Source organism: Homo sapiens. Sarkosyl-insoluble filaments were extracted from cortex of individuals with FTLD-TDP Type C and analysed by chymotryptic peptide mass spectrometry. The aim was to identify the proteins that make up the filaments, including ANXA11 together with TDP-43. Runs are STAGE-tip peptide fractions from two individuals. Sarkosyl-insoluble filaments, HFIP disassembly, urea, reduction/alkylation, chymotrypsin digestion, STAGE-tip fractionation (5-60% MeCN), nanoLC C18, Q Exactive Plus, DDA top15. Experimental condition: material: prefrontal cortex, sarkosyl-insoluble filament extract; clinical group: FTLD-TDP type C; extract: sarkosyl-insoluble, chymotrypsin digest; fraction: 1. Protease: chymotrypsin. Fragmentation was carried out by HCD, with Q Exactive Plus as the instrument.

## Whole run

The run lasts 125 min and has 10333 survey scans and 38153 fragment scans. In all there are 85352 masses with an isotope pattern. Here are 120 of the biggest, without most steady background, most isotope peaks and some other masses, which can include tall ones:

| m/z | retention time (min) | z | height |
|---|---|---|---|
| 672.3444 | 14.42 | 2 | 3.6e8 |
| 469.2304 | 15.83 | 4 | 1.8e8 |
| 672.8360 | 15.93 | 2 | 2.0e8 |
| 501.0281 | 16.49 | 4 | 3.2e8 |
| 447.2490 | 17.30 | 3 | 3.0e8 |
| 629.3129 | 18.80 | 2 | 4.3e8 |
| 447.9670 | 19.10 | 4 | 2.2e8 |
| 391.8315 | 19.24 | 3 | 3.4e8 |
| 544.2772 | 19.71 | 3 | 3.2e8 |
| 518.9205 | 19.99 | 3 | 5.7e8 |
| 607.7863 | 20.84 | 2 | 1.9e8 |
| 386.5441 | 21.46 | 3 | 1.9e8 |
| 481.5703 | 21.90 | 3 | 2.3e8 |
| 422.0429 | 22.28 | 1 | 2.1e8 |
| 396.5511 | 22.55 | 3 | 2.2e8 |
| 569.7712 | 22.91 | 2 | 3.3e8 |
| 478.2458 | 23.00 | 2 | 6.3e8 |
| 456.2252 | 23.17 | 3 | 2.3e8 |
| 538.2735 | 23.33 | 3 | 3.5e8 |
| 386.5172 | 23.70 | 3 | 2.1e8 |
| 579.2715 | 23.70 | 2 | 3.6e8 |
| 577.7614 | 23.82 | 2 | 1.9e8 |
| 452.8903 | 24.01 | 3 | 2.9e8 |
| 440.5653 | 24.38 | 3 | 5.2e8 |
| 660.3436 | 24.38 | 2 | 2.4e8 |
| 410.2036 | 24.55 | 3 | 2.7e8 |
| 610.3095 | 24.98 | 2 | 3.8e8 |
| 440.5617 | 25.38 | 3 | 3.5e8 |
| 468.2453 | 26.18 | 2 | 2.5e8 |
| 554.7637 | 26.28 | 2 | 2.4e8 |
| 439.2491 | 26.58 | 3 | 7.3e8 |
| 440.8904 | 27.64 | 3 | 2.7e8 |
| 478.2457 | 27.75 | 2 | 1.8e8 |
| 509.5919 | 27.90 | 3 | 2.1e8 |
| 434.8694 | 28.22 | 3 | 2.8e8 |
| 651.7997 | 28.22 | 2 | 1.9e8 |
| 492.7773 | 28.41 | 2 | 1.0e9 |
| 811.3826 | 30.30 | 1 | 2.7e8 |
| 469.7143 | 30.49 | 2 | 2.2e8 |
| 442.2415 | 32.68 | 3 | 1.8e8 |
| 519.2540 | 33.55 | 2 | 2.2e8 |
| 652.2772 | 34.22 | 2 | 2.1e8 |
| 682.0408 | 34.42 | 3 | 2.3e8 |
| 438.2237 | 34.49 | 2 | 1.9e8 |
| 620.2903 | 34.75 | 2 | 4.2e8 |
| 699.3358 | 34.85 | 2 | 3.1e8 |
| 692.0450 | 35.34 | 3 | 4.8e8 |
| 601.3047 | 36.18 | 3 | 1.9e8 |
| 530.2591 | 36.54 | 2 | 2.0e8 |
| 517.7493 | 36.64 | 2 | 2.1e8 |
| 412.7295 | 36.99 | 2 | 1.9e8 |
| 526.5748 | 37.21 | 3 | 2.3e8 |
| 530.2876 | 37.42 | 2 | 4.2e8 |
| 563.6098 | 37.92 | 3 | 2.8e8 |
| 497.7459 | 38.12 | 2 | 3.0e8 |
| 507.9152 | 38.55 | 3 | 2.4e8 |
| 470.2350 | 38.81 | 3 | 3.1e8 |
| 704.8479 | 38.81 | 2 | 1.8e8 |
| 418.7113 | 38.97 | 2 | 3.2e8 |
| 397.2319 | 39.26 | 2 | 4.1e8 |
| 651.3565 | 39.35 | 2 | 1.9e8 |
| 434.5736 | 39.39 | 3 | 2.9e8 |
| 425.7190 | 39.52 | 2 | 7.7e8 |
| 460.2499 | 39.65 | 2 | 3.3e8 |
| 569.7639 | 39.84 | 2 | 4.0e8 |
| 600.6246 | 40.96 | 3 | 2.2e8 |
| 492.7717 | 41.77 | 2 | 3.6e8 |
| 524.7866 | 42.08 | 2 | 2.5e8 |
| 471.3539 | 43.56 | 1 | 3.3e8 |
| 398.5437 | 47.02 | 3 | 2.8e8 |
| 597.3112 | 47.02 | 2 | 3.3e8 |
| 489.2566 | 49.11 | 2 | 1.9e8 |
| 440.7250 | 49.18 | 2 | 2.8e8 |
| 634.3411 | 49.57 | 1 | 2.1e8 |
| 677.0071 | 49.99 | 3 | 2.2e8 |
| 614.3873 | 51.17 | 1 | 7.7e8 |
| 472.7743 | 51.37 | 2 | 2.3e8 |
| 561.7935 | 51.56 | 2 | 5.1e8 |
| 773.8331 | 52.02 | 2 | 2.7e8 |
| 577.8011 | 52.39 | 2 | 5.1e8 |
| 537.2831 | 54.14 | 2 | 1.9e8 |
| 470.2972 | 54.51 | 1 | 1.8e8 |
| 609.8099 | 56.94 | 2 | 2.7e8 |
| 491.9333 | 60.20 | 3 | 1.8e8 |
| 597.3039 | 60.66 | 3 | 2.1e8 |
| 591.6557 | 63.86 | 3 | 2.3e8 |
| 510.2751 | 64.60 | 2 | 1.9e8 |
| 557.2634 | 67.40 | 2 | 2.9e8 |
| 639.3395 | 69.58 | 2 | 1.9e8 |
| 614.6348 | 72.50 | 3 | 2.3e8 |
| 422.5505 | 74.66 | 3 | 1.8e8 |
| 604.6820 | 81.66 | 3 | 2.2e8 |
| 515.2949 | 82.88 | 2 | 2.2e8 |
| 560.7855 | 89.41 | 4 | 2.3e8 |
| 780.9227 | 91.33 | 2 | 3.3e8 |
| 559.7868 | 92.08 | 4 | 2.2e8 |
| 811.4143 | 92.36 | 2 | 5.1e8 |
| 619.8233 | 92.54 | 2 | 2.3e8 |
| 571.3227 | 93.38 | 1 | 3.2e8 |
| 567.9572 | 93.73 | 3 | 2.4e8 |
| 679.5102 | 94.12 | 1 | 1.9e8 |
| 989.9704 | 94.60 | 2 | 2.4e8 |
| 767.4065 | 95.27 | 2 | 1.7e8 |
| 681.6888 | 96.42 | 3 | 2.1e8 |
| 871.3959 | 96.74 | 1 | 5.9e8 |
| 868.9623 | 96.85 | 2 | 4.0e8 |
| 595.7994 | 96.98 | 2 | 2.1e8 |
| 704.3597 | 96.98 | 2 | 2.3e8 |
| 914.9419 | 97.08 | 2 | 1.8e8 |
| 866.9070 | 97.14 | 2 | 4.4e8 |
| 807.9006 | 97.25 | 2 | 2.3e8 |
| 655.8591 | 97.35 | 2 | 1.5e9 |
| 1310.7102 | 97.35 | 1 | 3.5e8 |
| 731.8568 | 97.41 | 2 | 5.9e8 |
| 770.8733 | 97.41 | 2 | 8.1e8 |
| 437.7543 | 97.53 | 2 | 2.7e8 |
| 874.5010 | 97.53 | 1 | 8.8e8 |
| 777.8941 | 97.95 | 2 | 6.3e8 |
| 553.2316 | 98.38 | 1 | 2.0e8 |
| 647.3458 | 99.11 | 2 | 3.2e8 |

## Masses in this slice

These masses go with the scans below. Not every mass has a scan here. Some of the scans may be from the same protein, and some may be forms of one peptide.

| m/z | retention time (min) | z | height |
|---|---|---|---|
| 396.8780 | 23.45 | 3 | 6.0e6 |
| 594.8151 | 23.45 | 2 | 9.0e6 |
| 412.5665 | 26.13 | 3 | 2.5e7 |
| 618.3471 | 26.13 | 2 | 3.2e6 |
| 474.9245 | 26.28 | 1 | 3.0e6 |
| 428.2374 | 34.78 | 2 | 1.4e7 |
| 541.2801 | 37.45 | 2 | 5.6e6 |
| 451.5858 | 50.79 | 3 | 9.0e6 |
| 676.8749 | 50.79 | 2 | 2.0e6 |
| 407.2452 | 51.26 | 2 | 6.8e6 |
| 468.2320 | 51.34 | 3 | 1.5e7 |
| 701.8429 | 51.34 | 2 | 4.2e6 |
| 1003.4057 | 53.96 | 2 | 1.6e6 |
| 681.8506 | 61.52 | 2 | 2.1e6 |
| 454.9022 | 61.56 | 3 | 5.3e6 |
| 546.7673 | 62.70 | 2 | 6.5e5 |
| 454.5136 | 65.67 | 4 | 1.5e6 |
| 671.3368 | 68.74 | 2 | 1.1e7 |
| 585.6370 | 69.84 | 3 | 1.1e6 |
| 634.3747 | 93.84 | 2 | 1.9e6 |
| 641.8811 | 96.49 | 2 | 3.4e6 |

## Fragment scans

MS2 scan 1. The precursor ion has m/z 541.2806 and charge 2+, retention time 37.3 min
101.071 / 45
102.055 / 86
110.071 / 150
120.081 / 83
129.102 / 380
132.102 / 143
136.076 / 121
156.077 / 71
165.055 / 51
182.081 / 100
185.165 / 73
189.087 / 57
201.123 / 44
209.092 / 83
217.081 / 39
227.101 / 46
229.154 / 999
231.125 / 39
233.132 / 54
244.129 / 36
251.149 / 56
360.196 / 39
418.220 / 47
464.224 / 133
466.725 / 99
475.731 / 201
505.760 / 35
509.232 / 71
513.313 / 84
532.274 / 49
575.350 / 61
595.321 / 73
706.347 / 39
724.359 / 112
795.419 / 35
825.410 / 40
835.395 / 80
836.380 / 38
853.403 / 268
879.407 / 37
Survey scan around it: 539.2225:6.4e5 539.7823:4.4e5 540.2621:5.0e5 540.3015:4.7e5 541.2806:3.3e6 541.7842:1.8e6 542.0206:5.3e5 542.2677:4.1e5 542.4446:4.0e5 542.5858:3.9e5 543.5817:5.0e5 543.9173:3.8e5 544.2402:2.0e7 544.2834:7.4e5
Possible sequences: {"DTKHLEEPL": "99%"}
Fragment ions: 102.06 (E immonium), 110.07 (H immonium), 132.10 (y1), 189.09 (a2), 209.09 (int EP-18), 217.08 (b2), 227.10 (int EP), 229.15 (y2), 251.15 (int HL), 464.22 (b4-18), 466.73 (b8-18^2+), 475.73 (b8^2+), 509.23 (int HLEE), 532.27 (parent-18^2+), 595.32 (b5), 706.35 (b6-18), 724.36 (b6), 825.41 (a7), 835.40 (b7-18), 836.38 (b7-17), 853.40 (b7)

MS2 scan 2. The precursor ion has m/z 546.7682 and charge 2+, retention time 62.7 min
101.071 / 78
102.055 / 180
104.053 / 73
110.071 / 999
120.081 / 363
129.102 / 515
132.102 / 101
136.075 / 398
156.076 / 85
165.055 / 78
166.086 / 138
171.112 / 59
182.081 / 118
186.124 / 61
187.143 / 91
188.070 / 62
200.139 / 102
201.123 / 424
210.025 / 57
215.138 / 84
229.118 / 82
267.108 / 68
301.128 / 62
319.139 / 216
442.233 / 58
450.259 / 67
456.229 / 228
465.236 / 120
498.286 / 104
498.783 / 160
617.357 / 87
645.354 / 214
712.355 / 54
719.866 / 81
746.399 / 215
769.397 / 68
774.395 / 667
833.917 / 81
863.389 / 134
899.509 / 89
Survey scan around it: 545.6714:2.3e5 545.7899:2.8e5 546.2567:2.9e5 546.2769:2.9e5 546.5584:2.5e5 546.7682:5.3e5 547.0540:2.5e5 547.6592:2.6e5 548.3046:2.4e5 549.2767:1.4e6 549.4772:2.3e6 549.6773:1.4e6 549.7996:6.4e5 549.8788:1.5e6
Possible sequences: {"RMPLFEHY": "80%"}
Fragment ions: 102.06 (E immonium), 104.05 (M immonium), 110.07 (H immonium), 120.08 (F immonium), 136.08 (Y immonium), 182.08 (y1), 267.11 (int EH), 301.13 (y2-18), 319.14 (y2), 456.23 (b7^2+), 498.29 (b4), 617.36 (a5), 645.35 (b5), 746.40 (a6), 774.40 (b6)

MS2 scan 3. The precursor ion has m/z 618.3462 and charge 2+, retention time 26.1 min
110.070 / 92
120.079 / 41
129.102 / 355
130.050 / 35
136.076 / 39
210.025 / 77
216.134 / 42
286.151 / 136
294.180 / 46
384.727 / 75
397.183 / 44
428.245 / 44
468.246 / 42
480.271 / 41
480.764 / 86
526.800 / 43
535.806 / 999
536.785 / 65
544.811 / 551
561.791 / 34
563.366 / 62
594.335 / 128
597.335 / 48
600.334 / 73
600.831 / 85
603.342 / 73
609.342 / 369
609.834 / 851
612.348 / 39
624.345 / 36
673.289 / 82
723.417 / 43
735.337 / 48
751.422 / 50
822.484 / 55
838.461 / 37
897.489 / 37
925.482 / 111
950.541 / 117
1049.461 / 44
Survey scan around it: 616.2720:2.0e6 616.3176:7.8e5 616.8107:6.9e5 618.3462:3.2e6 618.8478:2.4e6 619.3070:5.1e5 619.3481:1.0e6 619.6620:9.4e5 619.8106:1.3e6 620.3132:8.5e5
Possible sequences: {"(+42.01)-SRQVVRSSKF": "99%"}
Fragment ions: 120.08 (F immonium), 130.05 (b1), 216.13 (int SK), 286.15 (b2), 294.18 (y2), 384.73 (b6^2+), 397.18 (b3-17), 428.25 (b7^2+), 468.25 (y4), 526.80 (b9-18^2+), 535.81 (b9^2+), 594.34 (b5-18), 609.34 (parent-18^2+), 609.83 (parent-17^2+), 612.35 (b5), 624.35 (y5), 723.42 (y6), 751.42 (b6-17), 822.48 (y7), 925.48 (b8-17), 950.54 (y8)

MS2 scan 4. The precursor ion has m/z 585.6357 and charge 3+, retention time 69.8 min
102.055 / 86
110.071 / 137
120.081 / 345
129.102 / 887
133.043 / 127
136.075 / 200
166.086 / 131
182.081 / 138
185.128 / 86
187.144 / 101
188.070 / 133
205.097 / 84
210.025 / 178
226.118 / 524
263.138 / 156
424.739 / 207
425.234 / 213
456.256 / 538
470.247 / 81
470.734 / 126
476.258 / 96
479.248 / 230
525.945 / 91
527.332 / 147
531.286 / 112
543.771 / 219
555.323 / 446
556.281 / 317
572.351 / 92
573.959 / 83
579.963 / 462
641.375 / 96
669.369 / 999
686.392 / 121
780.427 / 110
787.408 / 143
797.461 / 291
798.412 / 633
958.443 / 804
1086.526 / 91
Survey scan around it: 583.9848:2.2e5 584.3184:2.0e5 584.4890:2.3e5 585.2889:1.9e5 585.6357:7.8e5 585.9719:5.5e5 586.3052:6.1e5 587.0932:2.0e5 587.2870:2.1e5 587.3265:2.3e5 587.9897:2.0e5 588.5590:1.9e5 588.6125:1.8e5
Possible sequences: {"RGLEVNKC(+57.02)EIARFY": "99%"}
Fragment ions: 102.06 (E immonium), 120.08 (F immonium), 133.04 (C(cam) immonium), 136.08 (Y immonium), 182.08 (y1), 185.13 (int IA), 456.26 (b4), 470.25 (b8-18^2+), 470.73 (b8-17^2+), 479.25 (b8^2+), 543.77 (b9^2+), 555.32 (b5), 556.28 (y4), 579.96 (parent-17^3+), 641.38 (a6), 669.37 (b6), 780.43 (b7-17), 787.41 (b13^2+), 797.46 (b7), 798.41 (y6), 958.44 (y7), 1086.53 (b9)

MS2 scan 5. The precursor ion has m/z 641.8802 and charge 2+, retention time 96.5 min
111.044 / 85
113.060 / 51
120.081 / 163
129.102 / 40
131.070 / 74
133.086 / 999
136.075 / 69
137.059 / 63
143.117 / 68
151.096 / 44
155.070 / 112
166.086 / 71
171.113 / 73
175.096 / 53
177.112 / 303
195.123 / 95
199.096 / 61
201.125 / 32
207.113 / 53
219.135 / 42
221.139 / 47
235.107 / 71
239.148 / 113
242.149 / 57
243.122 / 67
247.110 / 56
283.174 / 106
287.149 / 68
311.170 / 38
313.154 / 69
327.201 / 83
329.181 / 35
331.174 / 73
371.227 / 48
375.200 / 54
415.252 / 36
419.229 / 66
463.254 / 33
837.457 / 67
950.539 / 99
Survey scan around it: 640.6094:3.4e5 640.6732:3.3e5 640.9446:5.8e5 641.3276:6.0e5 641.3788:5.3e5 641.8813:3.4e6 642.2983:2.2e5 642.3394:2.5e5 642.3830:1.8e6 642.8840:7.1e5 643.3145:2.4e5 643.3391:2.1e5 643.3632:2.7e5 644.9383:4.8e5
Possible sequences: {"LGGRDAGPLLISL selected as M+1": "70%"}
Fragment ions: 143.12 (a2), 171.11 (b2), 201.13 (y2-18), 219.14 (y2), 419.23 (b9^2+), 837.46 (b9), 950.54 (b10)

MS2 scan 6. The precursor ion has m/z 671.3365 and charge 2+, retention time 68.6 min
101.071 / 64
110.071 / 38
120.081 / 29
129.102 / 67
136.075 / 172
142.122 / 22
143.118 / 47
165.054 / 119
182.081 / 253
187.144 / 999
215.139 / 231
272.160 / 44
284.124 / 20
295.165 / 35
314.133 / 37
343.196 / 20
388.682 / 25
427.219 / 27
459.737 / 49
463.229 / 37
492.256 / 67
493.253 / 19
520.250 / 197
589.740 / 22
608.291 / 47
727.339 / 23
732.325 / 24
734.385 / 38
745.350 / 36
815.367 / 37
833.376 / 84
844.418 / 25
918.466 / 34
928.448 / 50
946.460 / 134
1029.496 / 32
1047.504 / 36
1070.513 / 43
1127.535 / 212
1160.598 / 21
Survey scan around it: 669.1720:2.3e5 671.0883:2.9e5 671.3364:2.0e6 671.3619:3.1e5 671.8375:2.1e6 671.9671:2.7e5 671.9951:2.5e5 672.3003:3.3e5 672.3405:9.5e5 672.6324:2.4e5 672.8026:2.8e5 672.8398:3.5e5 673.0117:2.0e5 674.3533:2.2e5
Possible sequences: {"TLGPEVHPDTIY": "99%"}
Fragment ions: 110.07 (H immonium), 136.08 (Y immonium), 182.08 (y1), 187.14 (a2), 215.14 (b2), 272.16 (b3), 284.12 (int GPE), 295.17 (y2), 314.13 (int PDT), 427.22 (int PDTI), 463.23 (int PEVH), 608.29 (y5), 727.34 (y6-18), 734.39 (b7), 745.35 (y6), 844.42 (y7), 918.47 (a9), 928.45 (b9-18), 946.46 (b9), 1029.50 (b10-18), 1047.50 (b10), 1070.51 (y9), 1127.54 (y10), 1160.60 (b11)

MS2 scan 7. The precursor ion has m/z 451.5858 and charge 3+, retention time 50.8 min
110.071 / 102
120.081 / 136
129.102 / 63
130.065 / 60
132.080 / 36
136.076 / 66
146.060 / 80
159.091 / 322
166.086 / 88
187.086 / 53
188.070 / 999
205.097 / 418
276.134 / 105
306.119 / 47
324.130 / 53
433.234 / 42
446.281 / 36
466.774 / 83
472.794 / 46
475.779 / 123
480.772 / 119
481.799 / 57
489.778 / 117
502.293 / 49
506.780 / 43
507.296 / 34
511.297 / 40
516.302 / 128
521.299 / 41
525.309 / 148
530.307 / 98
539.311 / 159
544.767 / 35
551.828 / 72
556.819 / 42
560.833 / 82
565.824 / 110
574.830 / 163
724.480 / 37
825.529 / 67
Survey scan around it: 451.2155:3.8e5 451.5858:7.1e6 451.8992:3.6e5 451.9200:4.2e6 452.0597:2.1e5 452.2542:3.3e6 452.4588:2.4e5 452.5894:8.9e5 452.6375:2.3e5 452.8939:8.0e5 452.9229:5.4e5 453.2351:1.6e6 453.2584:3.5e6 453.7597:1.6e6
Possible sequences: {"EGHTKRVGIVAW": "90%"}
Fragment ions: 110.07 (H immonium), 159.09 (W immonium), 187.09 (y1-18), 205.10 (y1), 276.13 (y2), 306.12 (b3-18), 324.13 (b3), 433.23 (b8^2+), 480.77 (b9-18^2+), 489.78 (b9^2+), 530.31 (b10-18^2+), 539.31 (b10^2+), 565.82 (b11-18^2+), 574.83 (b11^2+)

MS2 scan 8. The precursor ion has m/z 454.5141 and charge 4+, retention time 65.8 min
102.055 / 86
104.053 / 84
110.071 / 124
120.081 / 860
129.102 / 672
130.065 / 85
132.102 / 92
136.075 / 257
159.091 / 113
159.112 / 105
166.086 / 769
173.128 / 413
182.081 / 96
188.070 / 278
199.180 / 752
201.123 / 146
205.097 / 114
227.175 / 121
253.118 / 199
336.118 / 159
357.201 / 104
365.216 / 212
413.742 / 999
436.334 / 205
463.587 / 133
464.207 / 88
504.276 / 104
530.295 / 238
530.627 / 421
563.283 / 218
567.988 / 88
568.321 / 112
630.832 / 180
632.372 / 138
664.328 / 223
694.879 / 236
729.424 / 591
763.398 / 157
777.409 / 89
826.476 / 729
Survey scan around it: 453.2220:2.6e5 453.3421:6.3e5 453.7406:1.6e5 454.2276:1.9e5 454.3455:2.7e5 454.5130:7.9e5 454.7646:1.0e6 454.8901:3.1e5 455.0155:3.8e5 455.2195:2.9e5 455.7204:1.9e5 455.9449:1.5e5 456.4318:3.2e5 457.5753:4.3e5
Possible sequences: {"LISLKDGYVPPKSREL": "99%"}
Fragment ions: 102.06 (E immonium), 132.10 (y1), 136.08 (Y immonium), 173.13 (int IS-28), 199.18 (a2), 201.12 (int IS), 227.18 (b2), 336.12 (int DGY), 365.22 (y6^2+), 413.74 (y7^2+), 463.59 (y12^3+), 504.28 (y4), 530.30 (y14^3+), 530.63 (y14^3+ M+1), 567.99 (y15^3+), 568.32 (y15^3+ M+1), 630.83 (y11^2+), 632.37 (y5), 694.88 (y12^2+), 729.42 (y6), 826.48 (y7)

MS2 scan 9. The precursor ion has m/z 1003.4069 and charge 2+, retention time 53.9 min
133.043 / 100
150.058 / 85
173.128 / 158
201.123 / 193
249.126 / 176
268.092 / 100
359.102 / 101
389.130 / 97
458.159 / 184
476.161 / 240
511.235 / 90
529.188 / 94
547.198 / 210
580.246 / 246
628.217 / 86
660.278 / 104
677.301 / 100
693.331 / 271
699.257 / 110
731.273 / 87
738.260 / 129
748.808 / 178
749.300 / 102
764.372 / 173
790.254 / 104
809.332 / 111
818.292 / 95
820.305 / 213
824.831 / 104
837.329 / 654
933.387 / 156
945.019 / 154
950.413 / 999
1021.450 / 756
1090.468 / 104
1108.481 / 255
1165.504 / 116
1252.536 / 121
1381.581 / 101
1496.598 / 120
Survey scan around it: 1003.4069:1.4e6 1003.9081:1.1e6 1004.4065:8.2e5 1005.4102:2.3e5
Possible sequences: {"C(+57.02)PHNDNVIASGSEDC(+57.02)TVM": "99%"}
Fragment ions: 133.04 (a1), 150.06 (y1), 173.13 (int TV-28), 201.12 (int TV), 249.13 (y2), 389.13 (int GSED), 677.30 (int PHNDNV), 738.26 (b6), 748.81 (b14^2+), 809.33 (a7), 820.31 (b7-17), 837.33 (b7), 933.39 (b8-17), 950.41 (b8), 1021.45 (b9), 1090.47 (b10-18), 1108.48 (b10), 1165.50 (b11), 1252.54 (b12), 1381.58 (b13), 1496.60 (b14)

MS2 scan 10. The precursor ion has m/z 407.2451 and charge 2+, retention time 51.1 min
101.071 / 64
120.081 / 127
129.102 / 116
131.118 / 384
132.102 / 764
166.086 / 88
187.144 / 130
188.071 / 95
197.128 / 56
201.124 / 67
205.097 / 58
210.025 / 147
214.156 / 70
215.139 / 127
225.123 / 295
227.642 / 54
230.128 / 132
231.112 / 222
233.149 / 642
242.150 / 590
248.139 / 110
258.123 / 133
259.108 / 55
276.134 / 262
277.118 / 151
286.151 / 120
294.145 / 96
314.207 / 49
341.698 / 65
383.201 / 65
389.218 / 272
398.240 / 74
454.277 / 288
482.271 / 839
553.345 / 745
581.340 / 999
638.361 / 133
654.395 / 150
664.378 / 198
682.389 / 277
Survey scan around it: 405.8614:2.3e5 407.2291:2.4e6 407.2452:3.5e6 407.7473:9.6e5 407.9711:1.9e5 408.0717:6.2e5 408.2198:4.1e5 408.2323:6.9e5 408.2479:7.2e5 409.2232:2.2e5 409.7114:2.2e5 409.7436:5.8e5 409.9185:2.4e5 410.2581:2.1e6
Possible sequences: {"REPVVTL": "99%"}
Fragment ions: 132.10 (y1), 197.13 (int PV), 201.12 (int VT), 215.14 (y2-18), 233.15 (y2), 286.15 (b2), 314.21 (y3-18), 341.70 (b6^2+), 383.20 (b3), 398.24 (parent-18^2+), 454.28 (a4), 482.27 (b4), 553.35 (a5), 581.34 (b5), 654.40 (a6), 664.38 (b6-18), 682.39 (b6)

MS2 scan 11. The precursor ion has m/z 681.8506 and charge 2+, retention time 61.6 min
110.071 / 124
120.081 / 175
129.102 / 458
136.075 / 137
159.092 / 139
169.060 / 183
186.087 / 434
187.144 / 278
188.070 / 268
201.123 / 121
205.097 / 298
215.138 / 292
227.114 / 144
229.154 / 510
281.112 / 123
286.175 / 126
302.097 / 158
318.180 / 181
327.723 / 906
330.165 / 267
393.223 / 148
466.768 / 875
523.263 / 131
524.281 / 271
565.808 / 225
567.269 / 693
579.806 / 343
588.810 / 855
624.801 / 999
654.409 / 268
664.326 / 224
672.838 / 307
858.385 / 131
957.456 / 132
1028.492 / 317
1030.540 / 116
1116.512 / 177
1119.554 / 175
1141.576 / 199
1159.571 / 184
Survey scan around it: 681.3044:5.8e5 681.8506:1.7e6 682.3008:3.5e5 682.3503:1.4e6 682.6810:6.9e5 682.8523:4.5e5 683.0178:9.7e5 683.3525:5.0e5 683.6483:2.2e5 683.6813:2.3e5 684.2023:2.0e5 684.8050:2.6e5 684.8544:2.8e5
Possible sequences: {"SRMSERQVALW": "90%"}
Fragment ions: 159.09 (W immonium), 205.10 (y1), 227.11 (b2-17), 318.18 (y2), 523.26 (b9^2+), 579.81 (b10^2+), 672.84 (parent-18^2+), 858.39 (b7-17), 957.46 (b8-17), 1028.49 (b9-17), 1119.55 (y9), 1141.58 (b10-17)

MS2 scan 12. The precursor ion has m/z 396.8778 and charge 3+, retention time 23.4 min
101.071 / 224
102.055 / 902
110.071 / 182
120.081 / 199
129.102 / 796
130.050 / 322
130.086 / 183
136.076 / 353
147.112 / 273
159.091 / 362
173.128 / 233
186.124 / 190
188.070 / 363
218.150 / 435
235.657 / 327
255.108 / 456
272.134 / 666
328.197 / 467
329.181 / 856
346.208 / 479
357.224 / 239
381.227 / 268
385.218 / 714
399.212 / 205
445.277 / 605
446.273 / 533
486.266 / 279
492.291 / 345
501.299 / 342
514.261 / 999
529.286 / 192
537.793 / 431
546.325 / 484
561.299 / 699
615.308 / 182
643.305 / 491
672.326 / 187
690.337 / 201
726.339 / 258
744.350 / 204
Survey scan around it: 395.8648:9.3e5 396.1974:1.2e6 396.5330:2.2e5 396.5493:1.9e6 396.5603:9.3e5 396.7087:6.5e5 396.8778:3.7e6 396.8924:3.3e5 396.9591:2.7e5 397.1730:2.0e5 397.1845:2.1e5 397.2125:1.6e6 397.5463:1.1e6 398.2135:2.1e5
Possible sequences: {"DRLEETVQAK": "99%"}
Fragment ions: 101.07 (Q immonium), 102.06 (E immonium), 129.10 (y1-18), 130.09 (y1-17), 147.11 (y1), 218.15 (y2), 255.11 (b2-17), 272.13 (b2), 328.20 (y3-18), 329.18 (y3-17), 346.21 (y3), 357.22 (a3), 385.22 (b3), 445.28 (y4), 486.27 (a4), 514.26 (b4), 546.33 (y5), 615.31 (a5), 643.31 (b5), 726.34 (b6-18), 744.35 (b6)

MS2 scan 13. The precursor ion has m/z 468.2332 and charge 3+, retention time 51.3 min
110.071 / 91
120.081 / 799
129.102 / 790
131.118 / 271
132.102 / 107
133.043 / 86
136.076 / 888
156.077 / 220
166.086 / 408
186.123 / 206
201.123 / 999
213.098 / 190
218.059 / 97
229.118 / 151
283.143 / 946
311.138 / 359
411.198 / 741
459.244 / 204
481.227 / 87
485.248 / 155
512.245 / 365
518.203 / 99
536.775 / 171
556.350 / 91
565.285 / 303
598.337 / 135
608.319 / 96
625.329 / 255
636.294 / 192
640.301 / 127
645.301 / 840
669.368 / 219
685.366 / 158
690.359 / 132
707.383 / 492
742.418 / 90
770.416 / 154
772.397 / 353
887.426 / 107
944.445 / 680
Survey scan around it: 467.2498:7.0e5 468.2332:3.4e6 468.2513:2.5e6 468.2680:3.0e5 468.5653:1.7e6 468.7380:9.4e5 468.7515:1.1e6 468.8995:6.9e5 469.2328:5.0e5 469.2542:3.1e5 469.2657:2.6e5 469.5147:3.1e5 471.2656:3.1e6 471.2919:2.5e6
Possible sequences: {"LC(+57.02)GKGDSSIRYF": "90%"}
Fragment ions: 120.08 (F immonium), 133.04 (C(cam) immonium), 136.08 (Y immonium), 166.09 (y1), 186.12 (int GK), 201.12 (int SI), 218.06 (int C(+57.02)G), 311.14 (y2-18), 485.25 (y3), 536.78 (y9^2+), 565.29 (y10^2+), 598.34 (y4), 636.29 (y11-18^2+), 645.30 (y11^2+), 685.37 (y5), 772.40 (y6), 887.43 (y7), 944.45 (y8)

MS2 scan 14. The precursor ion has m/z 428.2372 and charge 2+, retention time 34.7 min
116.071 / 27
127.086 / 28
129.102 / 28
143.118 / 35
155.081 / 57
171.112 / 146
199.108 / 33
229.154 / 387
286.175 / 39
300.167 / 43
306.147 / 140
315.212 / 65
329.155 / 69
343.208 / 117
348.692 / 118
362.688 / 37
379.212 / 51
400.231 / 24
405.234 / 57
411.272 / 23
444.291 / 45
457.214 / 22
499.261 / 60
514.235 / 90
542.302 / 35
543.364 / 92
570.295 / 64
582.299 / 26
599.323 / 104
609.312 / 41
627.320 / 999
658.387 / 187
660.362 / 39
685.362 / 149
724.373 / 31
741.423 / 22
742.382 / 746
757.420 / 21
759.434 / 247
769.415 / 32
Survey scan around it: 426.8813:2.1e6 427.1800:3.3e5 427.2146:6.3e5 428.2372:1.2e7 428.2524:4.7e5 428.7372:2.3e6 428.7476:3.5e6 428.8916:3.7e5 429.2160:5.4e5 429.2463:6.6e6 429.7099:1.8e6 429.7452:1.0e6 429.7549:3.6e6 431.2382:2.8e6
Possible sequences: {"LGGRDAGPL": "99%"}
Fragment ions: 127.09 (int GP-28), 143.12 (a2), 155.08 (int GP), 171.11 (b2), 229.15 (y2), 286.18 (y3), 329.16 (int GRD), 362.69 (b8^2+), 499.26 (b5), 542.30 (a6), 570.30 (b6), 599.32 (a7), 609.31 (b7-18), 627.32 (b7), 685.36 (y7), 724.37 (b8), 742.38 (y8)

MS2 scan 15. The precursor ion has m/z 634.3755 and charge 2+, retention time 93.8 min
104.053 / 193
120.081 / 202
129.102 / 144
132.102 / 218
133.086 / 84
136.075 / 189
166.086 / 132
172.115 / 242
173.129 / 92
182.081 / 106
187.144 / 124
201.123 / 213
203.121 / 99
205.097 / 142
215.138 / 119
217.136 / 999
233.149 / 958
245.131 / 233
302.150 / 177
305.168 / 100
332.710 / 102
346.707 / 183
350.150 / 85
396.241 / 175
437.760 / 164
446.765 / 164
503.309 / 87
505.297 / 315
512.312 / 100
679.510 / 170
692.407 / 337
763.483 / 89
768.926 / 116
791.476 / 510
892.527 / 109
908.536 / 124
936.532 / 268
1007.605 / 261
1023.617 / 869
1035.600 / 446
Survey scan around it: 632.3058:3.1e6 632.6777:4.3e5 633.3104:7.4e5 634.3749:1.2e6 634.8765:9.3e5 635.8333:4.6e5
Compared with scan 10, this peptide measures about 454.26 Da heavier. Shared peaks include scan 10's y1 and y2. Moved by the same mass: scan 10's b4 to 936.53 (b8 here), b5 to 1035.60 (b9 here).
Possible sequences: {"MLPLREPVVTL": "90%"}
Fragment ions: 104.05 (M immonium), 132.10 (y1), 173.13 (int VT-28), 201.12 (int VT), 215.14 (y2-18), 217.14 (a2), 233.15 (y2), 245.13 (b2), 503.31 (y9-18^2+), 512.31 (y9^2+), 692.41 (int PLREPV), 908.54 (a8), 936.53 (b8), 1007.61 (a9), 1023.62 (y9), 1035.60 (b9)

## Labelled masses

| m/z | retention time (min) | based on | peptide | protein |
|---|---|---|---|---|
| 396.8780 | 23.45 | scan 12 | DRLEETVQAK | CORO1A |
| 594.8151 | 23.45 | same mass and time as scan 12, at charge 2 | DRLEETVQAK | CORO1A |
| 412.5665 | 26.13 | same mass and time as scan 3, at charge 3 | (+42.01)-SRQVVRSSKF | CORO1A |
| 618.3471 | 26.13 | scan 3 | (+42.01)-SRQVVRSSKF | CORO1A |
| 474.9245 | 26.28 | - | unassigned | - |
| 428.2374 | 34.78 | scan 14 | LGGRDAGPL | CORO1A |
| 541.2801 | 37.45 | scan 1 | DTKHLEEPL | CORO1A |
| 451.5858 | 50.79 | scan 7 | EGHTKRVGIVAW | CORO1A |
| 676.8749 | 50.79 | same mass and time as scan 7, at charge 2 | EGHTKRVGIVAW | CORO1A |
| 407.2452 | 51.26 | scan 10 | REPVVTL | CORO1A |
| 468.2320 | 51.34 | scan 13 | LC(+57.02)GKGDSSIRYF | CORO1A (or a close relative) |
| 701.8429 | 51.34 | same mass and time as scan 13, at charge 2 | LC(+57.02)GKGDSSIRYF | CORO1A (or a close relative) |
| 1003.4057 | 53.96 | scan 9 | C(+57.02)PHNDNVIASGSEDC(+57.02)TVM | CORO1A |
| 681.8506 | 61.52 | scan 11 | SRMSERQVALW | CORO1A |
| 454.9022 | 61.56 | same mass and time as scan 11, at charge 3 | SRMSERQVALW | CORO1A |
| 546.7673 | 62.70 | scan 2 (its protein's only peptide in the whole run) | RMPLFEHY (uncertain) | LAP3, if the peptide is right (rests on one peptide) |
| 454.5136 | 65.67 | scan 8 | LISLKDGYVPPKSREL | CORO1A |
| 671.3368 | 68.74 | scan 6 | TLGPEVHPDTIY | CORO1A |
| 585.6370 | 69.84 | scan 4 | RGLEVNKC(+57.02)EIARFY | CORO1A |
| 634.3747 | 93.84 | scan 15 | MLPLREPVVTL | CORO1A |
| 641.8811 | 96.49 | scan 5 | LGGRDAGPLLISL selected as M+1 (uncertain) | CORO1A, if the peptide is right |

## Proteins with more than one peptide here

- Scans 1, 3, 4, 6, 7, 8, 9, 10, 11, 12, 13, 14 and 15: 13 peptides of Coronin-1A (CORO1A, P31146). These scans cover residues 2-11, 90-107, 117-139, 169-180, 240-259, 284-295, 325-338, 380-404 and 452-461 of its 461 residues. 1 of the peptides could also come from a close relative. Scan 5 may belong here too.